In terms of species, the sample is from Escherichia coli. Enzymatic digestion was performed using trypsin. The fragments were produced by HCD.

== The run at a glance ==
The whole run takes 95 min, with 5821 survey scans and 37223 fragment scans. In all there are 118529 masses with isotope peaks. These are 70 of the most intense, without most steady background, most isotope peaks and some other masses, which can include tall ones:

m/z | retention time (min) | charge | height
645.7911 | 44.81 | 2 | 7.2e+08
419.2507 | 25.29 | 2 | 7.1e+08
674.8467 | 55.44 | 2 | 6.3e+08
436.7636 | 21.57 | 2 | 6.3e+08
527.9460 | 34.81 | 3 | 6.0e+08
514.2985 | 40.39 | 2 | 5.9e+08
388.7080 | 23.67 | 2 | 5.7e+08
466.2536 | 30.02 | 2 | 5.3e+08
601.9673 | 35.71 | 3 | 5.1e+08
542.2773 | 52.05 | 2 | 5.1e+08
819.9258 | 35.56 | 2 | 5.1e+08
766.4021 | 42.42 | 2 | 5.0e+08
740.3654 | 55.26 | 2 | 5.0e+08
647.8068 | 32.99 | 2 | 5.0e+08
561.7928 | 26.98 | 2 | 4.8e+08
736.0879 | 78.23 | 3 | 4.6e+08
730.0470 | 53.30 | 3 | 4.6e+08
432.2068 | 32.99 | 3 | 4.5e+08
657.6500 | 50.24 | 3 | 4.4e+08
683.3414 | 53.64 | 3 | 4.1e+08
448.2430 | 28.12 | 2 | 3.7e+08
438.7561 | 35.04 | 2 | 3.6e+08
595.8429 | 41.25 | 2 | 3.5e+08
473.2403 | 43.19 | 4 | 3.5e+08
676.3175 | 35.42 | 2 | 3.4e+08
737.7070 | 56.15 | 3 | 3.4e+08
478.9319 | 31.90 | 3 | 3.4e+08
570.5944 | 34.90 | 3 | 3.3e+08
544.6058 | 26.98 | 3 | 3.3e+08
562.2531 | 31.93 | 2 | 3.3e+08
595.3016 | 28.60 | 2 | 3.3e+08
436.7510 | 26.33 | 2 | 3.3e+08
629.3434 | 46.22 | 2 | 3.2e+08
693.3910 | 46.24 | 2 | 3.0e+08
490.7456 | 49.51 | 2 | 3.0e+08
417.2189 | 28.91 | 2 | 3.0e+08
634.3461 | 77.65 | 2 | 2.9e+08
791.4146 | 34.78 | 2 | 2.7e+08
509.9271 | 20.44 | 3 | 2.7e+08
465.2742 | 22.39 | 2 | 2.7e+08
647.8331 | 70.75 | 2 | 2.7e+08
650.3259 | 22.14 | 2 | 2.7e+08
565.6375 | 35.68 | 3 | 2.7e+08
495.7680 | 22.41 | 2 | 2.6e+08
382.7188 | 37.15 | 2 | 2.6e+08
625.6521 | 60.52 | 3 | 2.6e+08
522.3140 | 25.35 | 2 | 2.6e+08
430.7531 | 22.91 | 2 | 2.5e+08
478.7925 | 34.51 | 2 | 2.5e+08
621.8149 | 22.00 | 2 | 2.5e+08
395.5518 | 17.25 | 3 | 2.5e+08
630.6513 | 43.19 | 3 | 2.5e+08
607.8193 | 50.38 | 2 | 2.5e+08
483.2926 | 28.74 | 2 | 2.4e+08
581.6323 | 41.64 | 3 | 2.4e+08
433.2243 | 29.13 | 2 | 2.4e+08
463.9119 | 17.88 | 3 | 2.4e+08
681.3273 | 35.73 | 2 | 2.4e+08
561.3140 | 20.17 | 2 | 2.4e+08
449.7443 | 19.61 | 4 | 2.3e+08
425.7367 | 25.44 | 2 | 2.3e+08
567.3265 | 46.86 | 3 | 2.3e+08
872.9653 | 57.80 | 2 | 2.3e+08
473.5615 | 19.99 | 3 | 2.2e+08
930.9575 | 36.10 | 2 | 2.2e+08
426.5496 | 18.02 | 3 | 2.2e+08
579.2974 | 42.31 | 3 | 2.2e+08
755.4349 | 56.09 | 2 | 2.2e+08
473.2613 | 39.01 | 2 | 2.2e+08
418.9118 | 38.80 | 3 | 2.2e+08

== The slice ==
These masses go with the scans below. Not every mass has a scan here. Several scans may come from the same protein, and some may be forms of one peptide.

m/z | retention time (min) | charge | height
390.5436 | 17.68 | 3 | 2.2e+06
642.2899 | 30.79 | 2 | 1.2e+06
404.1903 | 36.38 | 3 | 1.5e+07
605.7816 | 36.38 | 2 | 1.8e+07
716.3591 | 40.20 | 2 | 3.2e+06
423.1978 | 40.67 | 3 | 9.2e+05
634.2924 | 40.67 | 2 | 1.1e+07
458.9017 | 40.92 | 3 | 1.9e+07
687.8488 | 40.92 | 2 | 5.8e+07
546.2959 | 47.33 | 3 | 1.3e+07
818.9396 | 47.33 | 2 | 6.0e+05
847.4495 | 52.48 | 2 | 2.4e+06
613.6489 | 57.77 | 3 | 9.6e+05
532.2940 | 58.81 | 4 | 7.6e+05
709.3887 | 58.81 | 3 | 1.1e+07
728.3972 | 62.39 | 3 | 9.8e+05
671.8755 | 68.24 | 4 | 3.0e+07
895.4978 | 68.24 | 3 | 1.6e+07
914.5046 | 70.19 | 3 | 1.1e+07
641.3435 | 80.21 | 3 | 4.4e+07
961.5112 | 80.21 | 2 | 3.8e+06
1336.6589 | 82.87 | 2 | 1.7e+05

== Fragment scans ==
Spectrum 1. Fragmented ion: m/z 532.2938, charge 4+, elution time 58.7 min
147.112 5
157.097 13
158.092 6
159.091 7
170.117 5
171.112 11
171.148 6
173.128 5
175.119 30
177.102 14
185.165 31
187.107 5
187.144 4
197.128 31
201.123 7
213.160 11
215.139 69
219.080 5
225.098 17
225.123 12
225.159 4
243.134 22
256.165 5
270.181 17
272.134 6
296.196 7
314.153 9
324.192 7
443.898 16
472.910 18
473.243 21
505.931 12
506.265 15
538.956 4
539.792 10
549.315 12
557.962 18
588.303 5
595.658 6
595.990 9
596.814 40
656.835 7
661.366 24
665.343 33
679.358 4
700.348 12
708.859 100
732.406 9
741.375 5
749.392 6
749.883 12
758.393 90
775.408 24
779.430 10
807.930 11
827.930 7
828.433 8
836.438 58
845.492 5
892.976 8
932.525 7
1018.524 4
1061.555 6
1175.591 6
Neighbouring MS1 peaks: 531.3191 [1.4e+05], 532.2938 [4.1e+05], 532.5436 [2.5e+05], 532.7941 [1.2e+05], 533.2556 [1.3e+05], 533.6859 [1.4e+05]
Assigned peaks: 175.12 [y1 +R] | 549.32 [y4 +FIN] | 775.41 [y6 +PE] | 539.79 [y8 2+ +FR] | 596.81 [y9 2+ +N] | 665.34 [y10 2+ +H] | 443.90 [y10 3+] | 708.86 [y11 2+ +S] | 472.91 [y11 3+] | 758.39 [y12 2+ +V] | 505.93 [y12 3+] | 807.93 [y13 2+ +V] | 538.96 [y13 3+] | 836.44 [y14 2+ +G] | 557.96 [y14 3+] | 892.98 [y15 2+ +L] | 595.66 [y15 3+] | 243.13 [b2 +EL] | 158.09 [y1-NH3] | 272.13 [y2-NH3] | 1061.56 [y8-NH3] | 1175.59 [y9-NH3] | 588.30 [y9-NH3 2+] | 656.84 [y10-NH3 2+] | 700.35 [y11-NH3 2+] | 749.39 [y12-H2O 2+] | 749.88 [y12-NH3 2+] | 827.93 [y14-NH3 2+] | 225.12 [b2-H2O] | 324.19 [b3-H2O] | 215.14 [a2] | 157.10 [int. GV] | 171.11 [int. LG] | 185.17 [int. LV-CO] | 187.11 [int. VS] | 213.16 [int. LV] | 225.10 [int. SH] | 256.17 [int. GVV] | 270.18 [int. VLG] | 473.24 [y11 3+ isotope] | 506.27 [y12 3+ isotope] | 595.99 [y15 3+ isotope] | 828.43 [y14-NH3 2+ isotope]
Leading candidate: ELVLGVVSHNFRPEFINR
Confidence: 0.99

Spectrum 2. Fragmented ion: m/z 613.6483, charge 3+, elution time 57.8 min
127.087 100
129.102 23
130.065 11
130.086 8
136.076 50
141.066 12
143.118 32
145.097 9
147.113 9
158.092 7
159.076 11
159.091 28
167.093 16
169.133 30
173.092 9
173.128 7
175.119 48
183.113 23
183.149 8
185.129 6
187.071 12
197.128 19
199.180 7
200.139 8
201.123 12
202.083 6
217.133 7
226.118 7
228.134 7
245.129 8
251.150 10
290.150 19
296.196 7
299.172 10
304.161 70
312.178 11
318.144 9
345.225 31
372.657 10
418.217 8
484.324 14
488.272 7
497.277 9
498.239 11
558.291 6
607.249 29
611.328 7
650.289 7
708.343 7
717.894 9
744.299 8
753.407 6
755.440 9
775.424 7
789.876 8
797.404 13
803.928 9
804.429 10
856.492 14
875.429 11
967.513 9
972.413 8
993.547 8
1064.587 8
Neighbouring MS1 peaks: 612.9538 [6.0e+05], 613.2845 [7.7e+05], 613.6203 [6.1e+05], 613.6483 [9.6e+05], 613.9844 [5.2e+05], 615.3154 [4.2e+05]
Assigned peaks: 175.12 [y1 +R] | 312.18 [y2 +H] | 498.24 [y4 +GE] | 611.33 [y5 +L] | 797.40 [y6 +W] | 967.51 [y8 +GI] | 299.17 [b2 +(+57.02)-IQ] | 558.29 [b5 +TGT] | 158.09 [y1-NH3] | 143.12 [a1] | 159.09 [imm(W)]
Leading candidate: (+57.02)-IQTGTWQGIWLGEHR
Confidence: 0.75

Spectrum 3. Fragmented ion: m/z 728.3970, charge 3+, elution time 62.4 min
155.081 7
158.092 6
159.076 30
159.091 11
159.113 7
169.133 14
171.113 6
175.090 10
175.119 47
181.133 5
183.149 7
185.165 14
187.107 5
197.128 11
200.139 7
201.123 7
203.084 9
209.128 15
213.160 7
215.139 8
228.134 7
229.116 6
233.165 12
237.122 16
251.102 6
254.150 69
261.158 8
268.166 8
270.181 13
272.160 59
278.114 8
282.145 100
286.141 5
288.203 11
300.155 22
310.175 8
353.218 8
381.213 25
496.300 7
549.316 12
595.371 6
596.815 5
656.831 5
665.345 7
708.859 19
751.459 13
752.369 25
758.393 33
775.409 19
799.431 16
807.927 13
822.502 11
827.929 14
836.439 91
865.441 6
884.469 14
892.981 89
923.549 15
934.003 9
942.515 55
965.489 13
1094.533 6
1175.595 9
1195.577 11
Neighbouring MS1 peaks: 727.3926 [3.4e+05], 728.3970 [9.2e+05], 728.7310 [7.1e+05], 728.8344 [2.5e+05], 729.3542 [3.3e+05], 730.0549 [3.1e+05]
Assigned peaks: 175.12 [y1 +R] | 549.32 [y4 +FIN] | 775.41 [y6 +PE] | 596.82 [y9 2+ +NFR] | 665.35 [y10 2+ +H] | 708.86 [y11 2+ +S] | 758.39 [y12 2+ +V] | 807.93 [y13 2+ +V] | 836.44 [y14 2+ +G] | 892.98 [y15 2+ +L] | 942.52 [y16 2+ +V] | 300.16 [b2 +(+57.02)-EL] | 158.09 [y1-NH3] | 1175.60 [y9-NH3] | 656.83 [y10-NH3 2+] | 827.93 [y14-NH3 2+] | 884.47 [y15-NH3 2+] | 934.00 [y16-NH3 2+] | 282.15 [b2-H2O] | 381.21 [b3-H2O] | 159.08 [a1] | 272.16 [a2] | 159.11 [int. VS-CO] | 171.11 [int. LG] | 185.17 [int. LV-CO] | 187.11 [int. VS] | 200.14 [int. IN-CO] | 213.16 [int. LV] | 228.13 [int. IN] | 233.17 [int. FI-CO] | 261.16 [int. FI] | 270.18 [int. VLG]
Leading candidate: (+57.02)-ELVLGVVSHNFRPEFINR
Confidence: 0.35
Other contenders: E(+57.02)LVLGVVSHNFRPEFINR [0.20]
The doubt is over which residue is modified.

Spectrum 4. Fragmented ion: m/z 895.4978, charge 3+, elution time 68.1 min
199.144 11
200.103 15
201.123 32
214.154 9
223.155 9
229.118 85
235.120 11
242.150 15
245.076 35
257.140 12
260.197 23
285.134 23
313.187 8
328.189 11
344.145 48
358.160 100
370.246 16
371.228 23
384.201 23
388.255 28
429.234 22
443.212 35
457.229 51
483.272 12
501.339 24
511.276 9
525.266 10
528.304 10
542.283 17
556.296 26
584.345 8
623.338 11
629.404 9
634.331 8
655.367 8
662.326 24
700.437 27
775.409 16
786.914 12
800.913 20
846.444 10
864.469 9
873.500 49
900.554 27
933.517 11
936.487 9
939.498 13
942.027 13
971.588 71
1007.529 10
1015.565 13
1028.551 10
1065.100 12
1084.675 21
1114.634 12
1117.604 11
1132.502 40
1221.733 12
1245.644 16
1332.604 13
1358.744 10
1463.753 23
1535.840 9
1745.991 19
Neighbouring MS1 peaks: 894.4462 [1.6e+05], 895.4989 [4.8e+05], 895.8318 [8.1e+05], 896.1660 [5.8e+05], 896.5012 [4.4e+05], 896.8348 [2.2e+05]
Assigned peaks: 260.20 [y2 +LK] | 388.26 [y3 +Q] | 501.34 [y4 +I] | 629.40 [y5 +Q] | 700.44 [y6 +A] | 900.55 [y8 +SI] | 971.59 [y9 +A] | 1084.68 [y10 +I] | 1221.73 [y11 +H] | 1535.84 [y14 +GEQ] | 1745.99 [y16 +PL] | 873.50 [y16 2+] | 942.03 [y17 2+ +H] | 1015.57 [y18 2+ +F] | 1065.10 [y19 2+ +V] | 1114.63 [y20 2+ +V] | 229.12 [b2 +ID] | 358.16 [b3 +E] | 457.23 [b4 +V] | 556.30 [b5 +V] | 655.37 [b6 +V] | 939.50 [b8 +FH] | 1463.75 [b13] | 800.91 [b14 2+ +H] | 936.49 [b17 2+ +IAS] | 1028.55 [b19 2+ +IA] | 370.25 [y3-H2O] | 371.23 [y3-NH3] | 933.52 [y17-NH3 2+] | 201.12 [a2] | 429.23 [a4] | 528.30 [a5] | 199.14 [int. VV] | 200.10 [int. AQ] | 214.15 [int. QI-CO] | 235.12 [int. HP] | 242.15 [int. QI] | 245.08 [int. DE] | 257.14 [int. FH-CO] | 285.13 [int. FH] | 313.19 [int. IAQ] | 328.19 [int. EVV] | 344.15 [int. DEV] | 384.20 [int. VFH] | 443.21 [int. DEVV] | 483.27 [int. VVFH] | 525.27 [int. PLGEQ] | 662.33 [int. PLGEQH]
Leading candidate: IDEVVVFHPLGEQHIASIAQIQLK
Confidence: 0.99

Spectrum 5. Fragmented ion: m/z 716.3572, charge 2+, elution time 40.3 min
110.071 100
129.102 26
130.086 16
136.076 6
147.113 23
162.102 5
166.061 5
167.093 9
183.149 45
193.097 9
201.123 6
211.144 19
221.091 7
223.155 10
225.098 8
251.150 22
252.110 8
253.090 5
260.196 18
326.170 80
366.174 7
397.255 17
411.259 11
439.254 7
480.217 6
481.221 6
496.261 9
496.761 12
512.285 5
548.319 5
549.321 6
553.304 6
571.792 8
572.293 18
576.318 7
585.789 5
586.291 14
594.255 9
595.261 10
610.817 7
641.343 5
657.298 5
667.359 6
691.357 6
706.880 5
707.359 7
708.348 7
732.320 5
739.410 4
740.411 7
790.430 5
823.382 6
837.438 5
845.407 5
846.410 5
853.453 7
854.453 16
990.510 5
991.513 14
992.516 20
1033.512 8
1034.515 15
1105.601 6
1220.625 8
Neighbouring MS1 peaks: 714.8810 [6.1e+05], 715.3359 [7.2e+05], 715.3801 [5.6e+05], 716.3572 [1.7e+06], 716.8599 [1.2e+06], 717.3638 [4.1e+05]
Assigned peaks: 147.11 [y1 +K] | 260.20 [y2 +L] | 221.09 [b2 +GY] | 657.30 [b5 +EIH(+57.02)] | 129.10 [y1-H2O] | 130.09 [y1-NH3] | 193.10 [a2] | 707.36 [precursor-H2O 2+] | 110.07 [imm(H)] | 136.08 [imm(Y)]
Leading candidate: GYEIH(+57.02)ISDEALK
Confidence: 0.25
Other contenders: (+57.02)-GYEIHISDEALK [0.10]
The doubt is over which residue is modified.

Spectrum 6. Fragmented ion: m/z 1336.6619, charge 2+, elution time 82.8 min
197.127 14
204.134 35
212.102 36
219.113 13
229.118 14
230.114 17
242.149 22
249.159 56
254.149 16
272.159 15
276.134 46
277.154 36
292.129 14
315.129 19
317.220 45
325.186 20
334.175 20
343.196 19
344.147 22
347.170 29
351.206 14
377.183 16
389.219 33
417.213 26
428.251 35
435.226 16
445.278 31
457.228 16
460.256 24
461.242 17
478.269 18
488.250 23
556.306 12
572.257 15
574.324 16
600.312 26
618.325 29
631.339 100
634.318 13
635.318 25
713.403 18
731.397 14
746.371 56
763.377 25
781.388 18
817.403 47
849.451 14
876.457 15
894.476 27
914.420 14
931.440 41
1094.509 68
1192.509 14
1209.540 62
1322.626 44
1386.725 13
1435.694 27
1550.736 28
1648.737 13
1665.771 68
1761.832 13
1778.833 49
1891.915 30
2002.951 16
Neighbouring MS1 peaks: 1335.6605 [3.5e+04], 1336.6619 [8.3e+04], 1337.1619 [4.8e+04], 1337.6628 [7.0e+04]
Assigned peaks: 204.13 [y2 +GK] | 317.22 [y3 +L] | 445.28 [y4 +Q] | 574.32 [y5 +E] | 631.34 [y6 +G] | 746.37 [y7 +D] | 817.40 [y8 +A] | 931.44 [y9 +N] | 1094.51 [y10 +Y] | 1209.54 [y11 +D] | 1322.63 [y12 +L] | 1435.69 [y13 +L] | 1550.74 [y14 +D] | 1665.77 [y15 +D] | 1778.83 [y16 +I] | 1891.92 [y17 +L] | 277.15 [b2 +YL] | 334.18 [b3 +G] | 435.23 [b4 +T] | 781.39 [b7 +AFQ] | 894.48 [b8 +L] | 428.25 [y4-NH3] | 556.31 [y5-H2O] | 914.42 [y9-NH3] | 1192.51 [y11-NH3] | 1648.74 [y15-NH3] | 1761.83 [y16-NH3] | 2002.95 [y18-NH3] | 417.21 [b4-H2O] | 488.25 [b5-H2O] | 635.32 [b6-H2O] | 763.38 [b7-H2O] | 876.46 [b8-H2O] | 249.16 [a2] | 212.10 [int. GTA-H2O] | 219.11 [int. AF] | 229.12 [int. ID] | 230.11 [int. GTA] | 242.15 [int. QL] | 254.15 [int. LGT-H2O] | 272.16 [int. LGT] | 276.13 [int. FQ] | 315.13 [int. GEQ] | 343.20 [int. LGTA] | 344.15 [int. IDD] | 347.17 [int. AFQ] | 377.18 [int. GTAF] | 389.22 [int. FQL] | 457.23 [int. LIDD] | 460.26 [int. AFQL]
Leading candidate: YLGTAFQLIDDLLDYNADGEQLGK
Confidence: 0.99

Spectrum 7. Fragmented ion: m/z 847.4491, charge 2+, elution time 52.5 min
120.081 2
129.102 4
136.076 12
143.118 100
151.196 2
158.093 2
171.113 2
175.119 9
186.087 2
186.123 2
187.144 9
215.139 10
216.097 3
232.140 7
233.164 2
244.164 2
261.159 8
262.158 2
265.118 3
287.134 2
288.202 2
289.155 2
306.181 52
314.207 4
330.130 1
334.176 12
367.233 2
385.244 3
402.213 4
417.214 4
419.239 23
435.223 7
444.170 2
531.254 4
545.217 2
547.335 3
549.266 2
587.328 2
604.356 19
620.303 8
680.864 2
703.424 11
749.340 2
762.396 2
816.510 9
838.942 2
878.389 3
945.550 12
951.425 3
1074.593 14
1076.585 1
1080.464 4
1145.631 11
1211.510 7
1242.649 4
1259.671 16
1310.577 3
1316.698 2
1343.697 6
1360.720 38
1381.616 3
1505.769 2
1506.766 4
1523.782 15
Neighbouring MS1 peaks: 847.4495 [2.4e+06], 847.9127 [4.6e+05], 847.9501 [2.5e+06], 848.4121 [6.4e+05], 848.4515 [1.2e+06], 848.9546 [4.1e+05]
Assigned peaks: 175.12 [y1 +R] | 419.24 [y3 +PF] | 547.34 [y4 +K] | 604.36 [y5 +G] | 703.42 [y6 +V] | 816.51 [y7 +L] | 945.55 [y8 +E] | 1074.59 [y9 +E] | 1145.63 [y10 +A] | 1259.67 [y11 +N] | 1360.72 [y12 +T] | 680.86 [y12 2+] | 1523.78 [y13 +Y] | 762.40 [y13 2+] | 171.11 [b1 +(+57.02)-I] | 334.18 [b2 +Y] | 435.22 [b3 +T] | 549.27 [b4 +N] | 620.30 [b5 +A] | 749.34 [b6 +E] | 878.39 [b7 +E] | 158.09 [y1-NH3] | 402.21 [y3-NH3] | 587.33 [y5-NH3] | 1242.65 [y11-NH3] | 1343.70 [y12-NH3] | 1505.77 [y13-H2O] | 1506.77 [y13-NH3] | 417.21 [b3-H2O] | 531.25 [b4-H2O] | 143.12 [a1] | 306.18 [a2] | 838.94 [precursor-NH3 2+] | 186.09 [int. NA] | 186.12 [int. GK] | 216.10 [int. TN] | 265.12 [int. YT] | 287.13 [int. TNA] | 330.13 [int. AEE] | 444.17 [int. NAEE] | 120.08 [imm(F)] | 136.08 [imm(Y)]
Leading candidate: (+57.02)-IYTNAEELVGKPFR
Confidence: 0.80

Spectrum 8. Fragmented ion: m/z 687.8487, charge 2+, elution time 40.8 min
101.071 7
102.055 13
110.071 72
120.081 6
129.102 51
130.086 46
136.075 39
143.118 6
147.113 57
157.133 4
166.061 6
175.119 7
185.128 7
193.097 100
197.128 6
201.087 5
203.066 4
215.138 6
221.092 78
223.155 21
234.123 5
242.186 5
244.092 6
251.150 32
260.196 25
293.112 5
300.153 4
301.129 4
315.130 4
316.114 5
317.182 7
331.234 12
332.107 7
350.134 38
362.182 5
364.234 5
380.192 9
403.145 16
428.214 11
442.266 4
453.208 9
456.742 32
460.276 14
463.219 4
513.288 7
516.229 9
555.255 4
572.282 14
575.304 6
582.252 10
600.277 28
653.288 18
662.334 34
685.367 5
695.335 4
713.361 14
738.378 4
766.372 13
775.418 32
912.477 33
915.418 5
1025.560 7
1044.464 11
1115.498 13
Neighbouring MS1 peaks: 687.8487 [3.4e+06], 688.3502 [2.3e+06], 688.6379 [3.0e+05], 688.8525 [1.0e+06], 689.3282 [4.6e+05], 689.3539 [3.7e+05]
Assigned peaks: 147.11 [y1 +K] | 260.20 [y2 +L] | 331.23 [y3 +A] | 460.28 [y4 +E] | 575.30 [y5 +D] | 662.33 [y6 +S] | 775.42 [y7 +I] | 912.48 [y8 +H] | 456.74 [y8 2+] | 1025.56 [y9 +I] | 513.29 [y9 2+] | 221.09 [b2 +GY] | 350.13 [b3 +E] | 463.22 [b4 +I] | 600.28 [b5 +H] | 713.36 [b6 +I] | 915.42 [b8 +SD] | 1044.46 [b9 +E] | 1115.50 [b10 +A] | 129.10 [y1-H2O] | 130.09 [y1-NH3] | 242.19 [y2-H2O] | 442.27 [y4-H2O] | 193.10 [a2] | 572.28 [a5] | 685.37 [a6] | 157.13 [int. AL-CO] | 185.13 [int. AL] | 201.09 [int. EA] | 203.07 [int. SD] | 223.16 [int. IH-CO] | 251.15 [int. IH] | 293.11 [int. YE] | 316.11 [int. DEA] | 332.11 [int. SDE] | 362.18 [int. EIH-H2O] | 364.23 [int. IHI] | 380.19 [int. EIH] | 403.15 [int. SDEA] | 453.21 [int. HISD] | 102.06 [imm(E)] | 110.07 [imm(H)] | 136.08 [imm(Y)]
Leading candidate: GYEIHISDEALK
Confidence: 0.99

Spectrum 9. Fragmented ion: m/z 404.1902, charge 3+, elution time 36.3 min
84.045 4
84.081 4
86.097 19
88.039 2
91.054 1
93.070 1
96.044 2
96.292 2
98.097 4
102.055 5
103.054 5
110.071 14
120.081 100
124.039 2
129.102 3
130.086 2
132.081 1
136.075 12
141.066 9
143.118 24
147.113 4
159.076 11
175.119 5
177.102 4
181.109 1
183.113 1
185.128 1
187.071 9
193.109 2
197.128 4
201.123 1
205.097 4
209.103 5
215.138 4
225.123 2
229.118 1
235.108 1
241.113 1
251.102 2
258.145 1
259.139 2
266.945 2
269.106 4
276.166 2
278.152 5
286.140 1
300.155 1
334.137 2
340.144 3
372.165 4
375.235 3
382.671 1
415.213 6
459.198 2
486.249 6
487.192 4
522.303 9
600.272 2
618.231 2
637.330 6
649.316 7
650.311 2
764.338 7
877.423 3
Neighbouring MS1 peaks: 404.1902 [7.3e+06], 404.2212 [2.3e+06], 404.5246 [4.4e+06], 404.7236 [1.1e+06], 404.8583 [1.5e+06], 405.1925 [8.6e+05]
Assigned peaks: 147.11 [y1 +K] | 278.15 [y2 +M] | 415.21 [y3 +H] | 486.25 [y4 +A] | 649.32 [y5 +Y] | 764.34 [y6 +D] | 382.67 [y6 2+] | 877.42 [y7 +L] | 205.10 [b2 +FG] | 334.14 [b3 +E] | 129.10 [y1-H2O] | 130.09 [y1-NH3] | 177.10 [a2] | 159.08 [int. GE-CO] | 181.11 [int. AH-CO] | 187.07 [int. GE] | 201.12 [int. LD-CO] | 209.10 [int. AH] | 229.12 [int. LD] | 235.11 [int. YA] | 241.11 [int. HM-CO] | 269.11 [int. HM] | 300.16 [int. GEL] | 340.14 [int. AHM] | 372.17 [int. YAH] | 487.19 [int. DYAH] | 84.05 [imm(E-H2O)] | 84.08 [imm(K-NH3)] | 86.10 [imm(L/I)] | 88.04 [imm(D)] | 102.06 [imm(E)] | 110.07 [imm(H)] | 120.08 [imm(F)] | 136.08 [imm(Y)]
Leading candidate: FGELDYAHMK
Confidence: 0.99

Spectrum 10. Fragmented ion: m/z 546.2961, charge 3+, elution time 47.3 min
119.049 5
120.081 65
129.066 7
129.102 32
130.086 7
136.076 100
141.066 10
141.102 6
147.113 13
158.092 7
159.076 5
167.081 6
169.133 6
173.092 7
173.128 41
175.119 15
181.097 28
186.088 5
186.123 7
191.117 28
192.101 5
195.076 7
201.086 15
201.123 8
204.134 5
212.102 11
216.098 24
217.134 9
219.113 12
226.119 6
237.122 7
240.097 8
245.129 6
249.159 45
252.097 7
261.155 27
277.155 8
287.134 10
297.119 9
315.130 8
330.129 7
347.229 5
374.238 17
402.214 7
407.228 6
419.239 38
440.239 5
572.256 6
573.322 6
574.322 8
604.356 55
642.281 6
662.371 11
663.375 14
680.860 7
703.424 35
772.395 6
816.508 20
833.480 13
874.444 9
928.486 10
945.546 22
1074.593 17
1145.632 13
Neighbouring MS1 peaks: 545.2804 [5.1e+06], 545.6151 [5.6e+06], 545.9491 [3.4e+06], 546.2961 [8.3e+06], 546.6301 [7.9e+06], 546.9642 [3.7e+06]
Assigned peaks: 175.12 [y1 +R] | 419.24 [y3 +PF] | 604.36 [y5 +GK] | 703.42 [y6 +V] | 816.51 [y7 +L] | 945.55 [y8 +E] | 1074.59 [y9 +E] | 1145.63 [y10 +A] | 573.32 [y10 2+] | 680.86 [y12 2+ +TN] | 277.16 [b2 +IY] | 158.09 [y1-NH3] | 402.21 [y3-NH3] | 249.16 [a2] | 173.09 [int. AE-CO] | 186.09 [int. NA] | 186.12 [int. GK] | 201.09 [int. AE] | 216.10 [int. TN] | 217.13 [int. PF-CO] | 245.13 [int. PF] | 287.13 [int. TNA] | 297.12 [int. NAE-H2O] | 315.13 [int. NAE] | 330.13 [int. AEE] | 120.08 [imm(F)] | 136.08 [imm(Y)]
Leading candidate: IYTNAEELVGKPFR
Confidence: 0.99

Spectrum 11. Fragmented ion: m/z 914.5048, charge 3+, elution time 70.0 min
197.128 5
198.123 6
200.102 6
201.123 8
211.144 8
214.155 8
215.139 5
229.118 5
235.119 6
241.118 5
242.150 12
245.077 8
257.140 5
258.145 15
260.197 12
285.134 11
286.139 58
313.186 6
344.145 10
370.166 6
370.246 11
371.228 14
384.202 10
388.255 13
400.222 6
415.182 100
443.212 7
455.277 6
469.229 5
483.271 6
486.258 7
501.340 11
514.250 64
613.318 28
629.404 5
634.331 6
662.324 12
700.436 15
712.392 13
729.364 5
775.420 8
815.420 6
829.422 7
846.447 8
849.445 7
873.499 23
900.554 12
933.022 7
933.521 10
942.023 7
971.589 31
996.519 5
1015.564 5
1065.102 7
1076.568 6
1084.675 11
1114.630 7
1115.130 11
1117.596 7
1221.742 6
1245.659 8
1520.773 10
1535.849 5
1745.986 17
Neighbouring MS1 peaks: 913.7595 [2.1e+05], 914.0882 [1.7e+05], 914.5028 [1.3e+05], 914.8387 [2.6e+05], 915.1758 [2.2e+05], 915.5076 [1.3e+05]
Compared with scan 4, this peptide measures about 57.02 Da heavier. Recurring here: that scan's y11, y14, y16, y16 2+, y17 2+, y18 2+, y19 2+ and y20 2+. Moved by the same mass: scan 4's b2 to 286.14, b3 to 415.18, b4 to 514.25, b5 to 613.32, b6 to 712.39.
Assigned peaks: 260.20 [y2 +LK] | 388.26 [y3 +Q] | 501.34 [y4 +I] | 629.40 [y5 +Q] | 700.44 [y6 +A] | 900.55 [y8 +SI] | 971.59 [y9 +A] | 1084.68 [y10 +I] | 1221.74 [y11 +H] | 1535.85 [y14 +GEQ] | 1745.99 [y16 +PL] | 873.50 [y16 2+] | 942.02 [y17 2+ +H] | 1015.56 [y18 2+ +F] | 1065.10 [y19 2+ +V] | 1114.63 [y20 2+ +V] | 286.14 [b2 +(+57.02)-ID] | 415.18 [b3 +E] | 514.25 [b4 +V] | 613.32 [b5 +V] | 712.39 [b6 +V] | 996.52 [b8 +FH] | 1520.77 [b13] | 829.42 [b14 2+ +H] | 370.25 [y3-H2O] | 371.23 [y3-NH3] | 933.02 [y17-H2O 2+] | 933.52 [y17-NH3 2+] | 1245.66 [b11-H2O] | 258.15 [a2] | 486.26 [a4] | 200.10 [int. AQ] | 201.12 [int. SI] | 211.14 [int. PL] | 214.16 [int. QI-CO] | 229.12 [int. EV] | 235.12 [int. HP] | 242.15 [int. QI] | 245.08 [int. DE] | 257.14 [int. FH-CO] | 285.13 [int. FH] | 313.19 [int. IAQ] | 344.15 [int. DEV] | 384.20 [int. VFH] | 400.22 [int. SIAQ] | 443.21 [int. DEVV] | 483.27 [int. VVFH] | 662.32 [int. PLGEQH] | 1115.13 [y20 2+ isotope]
Leading candidate: (+57.02)-IDEVVVFHPLGEQHIASIAQIQLK
Confidence: 0.75

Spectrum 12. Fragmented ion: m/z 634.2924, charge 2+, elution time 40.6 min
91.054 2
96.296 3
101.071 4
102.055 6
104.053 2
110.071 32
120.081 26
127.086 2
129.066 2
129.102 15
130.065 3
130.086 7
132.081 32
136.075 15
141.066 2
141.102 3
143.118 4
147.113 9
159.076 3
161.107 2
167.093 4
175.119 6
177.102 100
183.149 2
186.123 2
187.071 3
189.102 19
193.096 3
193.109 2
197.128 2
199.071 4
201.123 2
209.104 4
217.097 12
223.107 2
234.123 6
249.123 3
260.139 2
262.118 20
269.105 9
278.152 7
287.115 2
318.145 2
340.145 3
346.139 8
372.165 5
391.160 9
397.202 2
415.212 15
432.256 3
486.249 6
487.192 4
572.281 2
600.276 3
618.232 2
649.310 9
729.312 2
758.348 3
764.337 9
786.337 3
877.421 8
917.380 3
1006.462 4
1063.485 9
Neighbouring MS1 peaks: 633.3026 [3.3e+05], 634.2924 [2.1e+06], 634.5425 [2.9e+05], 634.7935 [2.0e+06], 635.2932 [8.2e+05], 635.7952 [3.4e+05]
Compared with scan 9, the neutral mass is about 57.02 Da heavier. The peaks in common include that scan's y1, y2, y3, y4, y5, y6 and y7. Shifted by that mass: that scan's b2 to 262.12, b3 to 391.16.
Assigned peaks: 147.11 [y1 +K] | 278.15 [y2 +M] | 415.21 [y3 +H] | 486.25 [y4 +A] | 649.31 [y5 +Y] | 764.34 [y6 +D] | 877.42 [y7 +L] | 1006.46 [y8 +E] | 1063.49 [y9 +G] | 262.12 [b2 +(+57.02)-FG] | 391.16 [b3 +E] | 129.10 [y1-H2O] | 130.09 [y1-NH3] | 397.20 [y3-H2O] | 177.10 [a1] | 234.12 [a2] | 159.08 [int. GE-CO] | 187.07 [int. GE] | 209.10 [int. AH] | 269.11 [int. HM] | 340.15 [int. AHM] | 372.17 [int. YAH] | 487.19 [int. DYAH] | 102.06 [imm(E)] | 104.05 [imm(M)] | 110.07 [imm(H)] | 120.08 [imm(F)] | 136.08 [imm(Y)]
Leading candidate: (+57.02)-FGELDYAHMK
Confidence: 0.85

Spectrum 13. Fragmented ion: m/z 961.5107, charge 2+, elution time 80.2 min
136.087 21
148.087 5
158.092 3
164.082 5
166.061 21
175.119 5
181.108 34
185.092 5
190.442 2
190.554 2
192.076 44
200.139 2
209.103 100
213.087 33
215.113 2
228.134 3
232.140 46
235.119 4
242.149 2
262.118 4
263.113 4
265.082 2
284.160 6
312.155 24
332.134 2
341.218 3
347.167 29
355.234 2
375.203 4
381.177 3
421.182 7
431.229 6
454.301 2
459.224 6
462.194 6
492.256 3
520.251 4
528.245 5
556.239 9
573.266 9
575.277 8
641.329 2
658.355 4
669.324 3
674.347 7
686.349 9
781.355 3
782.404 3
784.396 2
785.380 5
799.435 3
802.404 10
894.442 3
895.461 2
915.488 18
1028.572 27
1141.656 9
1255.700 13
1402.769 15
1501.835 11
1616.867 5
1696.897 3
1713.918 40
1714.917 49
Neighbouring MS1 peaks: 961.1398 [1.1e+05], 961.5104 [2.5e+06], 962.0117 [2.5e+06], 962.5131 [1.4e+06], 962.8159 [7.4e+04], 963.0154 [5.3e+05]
Assigned peaks: 175.12 [y1 +R] | 232.14 [y2 +G] | 347.17 [y3 +D] | 462.19 [y4 +D] | 575.28 [y5 +L] | 674.35 [y6 +V] | 802.40 [y7 +Q] | 915.49 [y8 +L] | 1028.57 [y9 +L] | 1141.66 [y10 +I] | 1255.70 [y11 +N] | 1402.77 [y12 +F] | 1501.84 [y13 +V] | 1616.87 [y14 +D] | 1713.92 [y15 +P] | 209.10 [b2 +AH] | 421.18 [b4 +PD] | 520.25 [b5 +V] | 781.36 [b7 +FN] | 894.44 [b8 +I] | 158.09 [y1-NH3] | 215.11 [y2-NH3] | 784.40 [y7-H2O] | 785.38 [y7-NH3] | 1696.90 [y15-NH3] | 181.11 [a2] | 492.26 [a5] | 185.09 [int. PD-CO] | 200.14 [int. NI-CO] | 213.09 [int. PD] | 228.13 [int. NI] | 235.12 [int. HP] | 242.15 [int. LQ] | 262.12 [int. FN] | 312.16 [int. PDV] | 341.22 [int. NIL] | 355.23 [int. LLQ] | 375.20 [int. FNI] | 454.30 [int. NILL] | 459.22 [int. PDVF] | 573.27 [int. PDVFN] | 686.35 [int. PDVFNI] | 1714.92 [y15 isotope]
Leading candidate: AHPDVFNILLQVLDDGR
Confidence: 0.99

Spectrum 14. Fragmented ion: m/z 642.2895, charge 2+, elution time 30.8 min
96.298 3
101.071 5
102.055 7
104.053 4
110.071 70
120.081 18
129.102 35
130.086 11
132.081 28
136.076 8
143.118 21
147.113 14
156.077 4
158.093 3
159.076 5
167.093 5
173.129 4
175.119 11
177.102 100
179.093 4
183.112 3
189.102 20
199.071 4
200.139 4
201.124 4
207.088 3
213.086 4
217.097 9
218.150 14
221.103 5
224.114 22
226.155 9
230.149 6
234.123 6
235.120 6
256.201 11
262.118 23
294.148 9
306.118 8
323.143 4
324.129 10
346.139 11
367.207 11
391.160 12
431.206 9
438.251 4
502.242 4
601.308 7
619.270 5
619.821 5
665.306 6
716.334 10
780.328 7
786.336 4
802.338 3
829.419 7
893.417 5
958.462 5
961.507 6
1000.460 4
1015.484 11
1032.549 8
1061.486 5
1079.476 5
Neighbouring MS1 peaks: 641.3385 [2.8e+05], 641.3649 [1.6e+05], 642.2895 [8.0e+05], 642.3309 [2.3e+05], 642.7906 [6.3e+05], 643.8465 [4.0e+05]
Compared with scan 12, the neutral mass is about 15.99 Da heavier. Recurring here: scan 12's b2, b3 and y1. Moved by the same mass: that scan's y2 to 294.15, y3 to 431.21, y4 to 502.24, y5 to 665.31, y6 to 780.33.
Assigned peaks: 147.11 [y1 +K] | 294.15 [y2 +M(+15.99)] | 431.21 [y3 +H] | 502.24 [y4 +A] | 665.31 [y5 +Y] | 780.33 [y6 +D] | 893.42 [y7 +L] | 1079.48 [y9 +GE] | 262.12 [b2 +(+57.02)-FG] | 391.16 [b3 +E] | 619.27 [b5 +LD] | 129.10 [y1-H2O] | 130.09 [y1-NH3] | 230.15 [y2-CH4SO] | 367.21 [y3-CH4SO] | 601.31 [y5-CH4SO] | 716.33 [y6-CH4SO] | 829.42 [y7-CH4SO] | 958.46 [y8-CH4SO] | 1015.48 [y9-CH4SO] | 177.10 [a1] | 234.12 [a2] | 102.06 [imm(E)] | 104.05 [imm(M)] | 110.07 [imm(H)] | 120.08 [imm(F)] | 136.08 [imm(Y)]
Leading candidate: (+57.02)-FGELDYAHM(+15.99)K
Confidence: 0.85

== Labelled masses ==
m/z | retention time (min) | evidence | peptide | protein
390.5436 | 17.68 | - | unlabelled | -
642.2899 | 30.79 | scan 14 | (+57.02)-FGELDYAHM(+15.99)K | clpB
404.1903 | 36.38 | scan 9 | FGELDYAHMK | clpB
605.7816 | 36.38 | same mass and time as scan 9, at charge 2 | FGELDYAHMK | clpB
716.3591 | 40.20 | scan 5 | GYEIH(+57.02)ISDEALK (only a guess) | clpB, if the peptide is right
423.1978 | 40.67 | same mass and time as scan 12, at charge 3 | (+57.02)-FGELDYAHMK | clpB
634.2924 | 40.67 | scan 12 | (+57.02)-FGELDYAHMK | clpB
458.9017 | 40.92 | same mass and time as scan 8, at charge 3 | GYEIHISDEALK | clpB
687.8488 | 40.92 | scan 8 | GYEIHISDEALK | clpB
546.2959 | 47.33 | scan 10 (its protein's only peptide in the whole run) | IYTNAEELVGKPFR | rcsF (rests on one peptide)
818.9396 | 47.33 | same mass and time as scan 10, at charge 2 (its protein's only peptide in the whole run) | IYTNAEELVGKPFR | rcsF (rests on one peptide)
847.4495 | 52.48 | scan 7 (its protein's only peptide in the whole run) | (+57.02)-IYTNAEELVGKPFR (uncertain) | rcsF, if the peptide is right (rests on one peptide)
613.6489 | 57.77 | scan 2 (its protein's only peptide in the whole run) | (+57.02)-IQTGTWQGIWLGEHR (uncertain) | yjbQ, if the peptide is right (rests on one peptide)
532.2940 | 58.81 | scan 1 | ELVLGVVSHNFRPEFINR | clpB
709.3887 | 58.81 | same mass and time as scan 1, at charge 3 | ELVLGVVSHNFRPEFINR | clpB
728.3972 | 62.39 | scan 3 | (+57.02)-ELVLGVVSHNFRPEFINR (only a guess) | clpB, if the peptide is right
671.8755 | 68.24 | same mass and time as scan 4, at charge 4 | IDEVVVFHPLGEQHIASIAQIQLK | clpB
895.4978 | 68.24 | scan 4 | IDEVVVFHPLGEQHIASIAQIQLK | clpB
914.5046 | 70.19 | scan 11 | (+57.02)-IDEVVVFHPLGEQHIASIAQIQLK (uncertain) | clpB, if the peptide is right
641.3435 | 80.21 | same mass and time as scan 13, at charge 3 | AHPDVFNILLQVLDDGR | clpB
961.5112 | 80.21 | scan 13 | AHPDVFNILLQVLDDGR | clpB
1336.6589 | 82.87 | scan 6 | YLGTAFQLIDDLLDYNADGEQLGK | ispB

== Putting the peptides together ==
- Scans 1, 4, 8, 9, 12, 13 and 14: 5 peptides of Chaperone protein ClpB (clpB, P63285). These scans cover residues 682-698, 729-780 and 790-801 of its 857 residues. Scans 3, 5 and 11 may belong here too.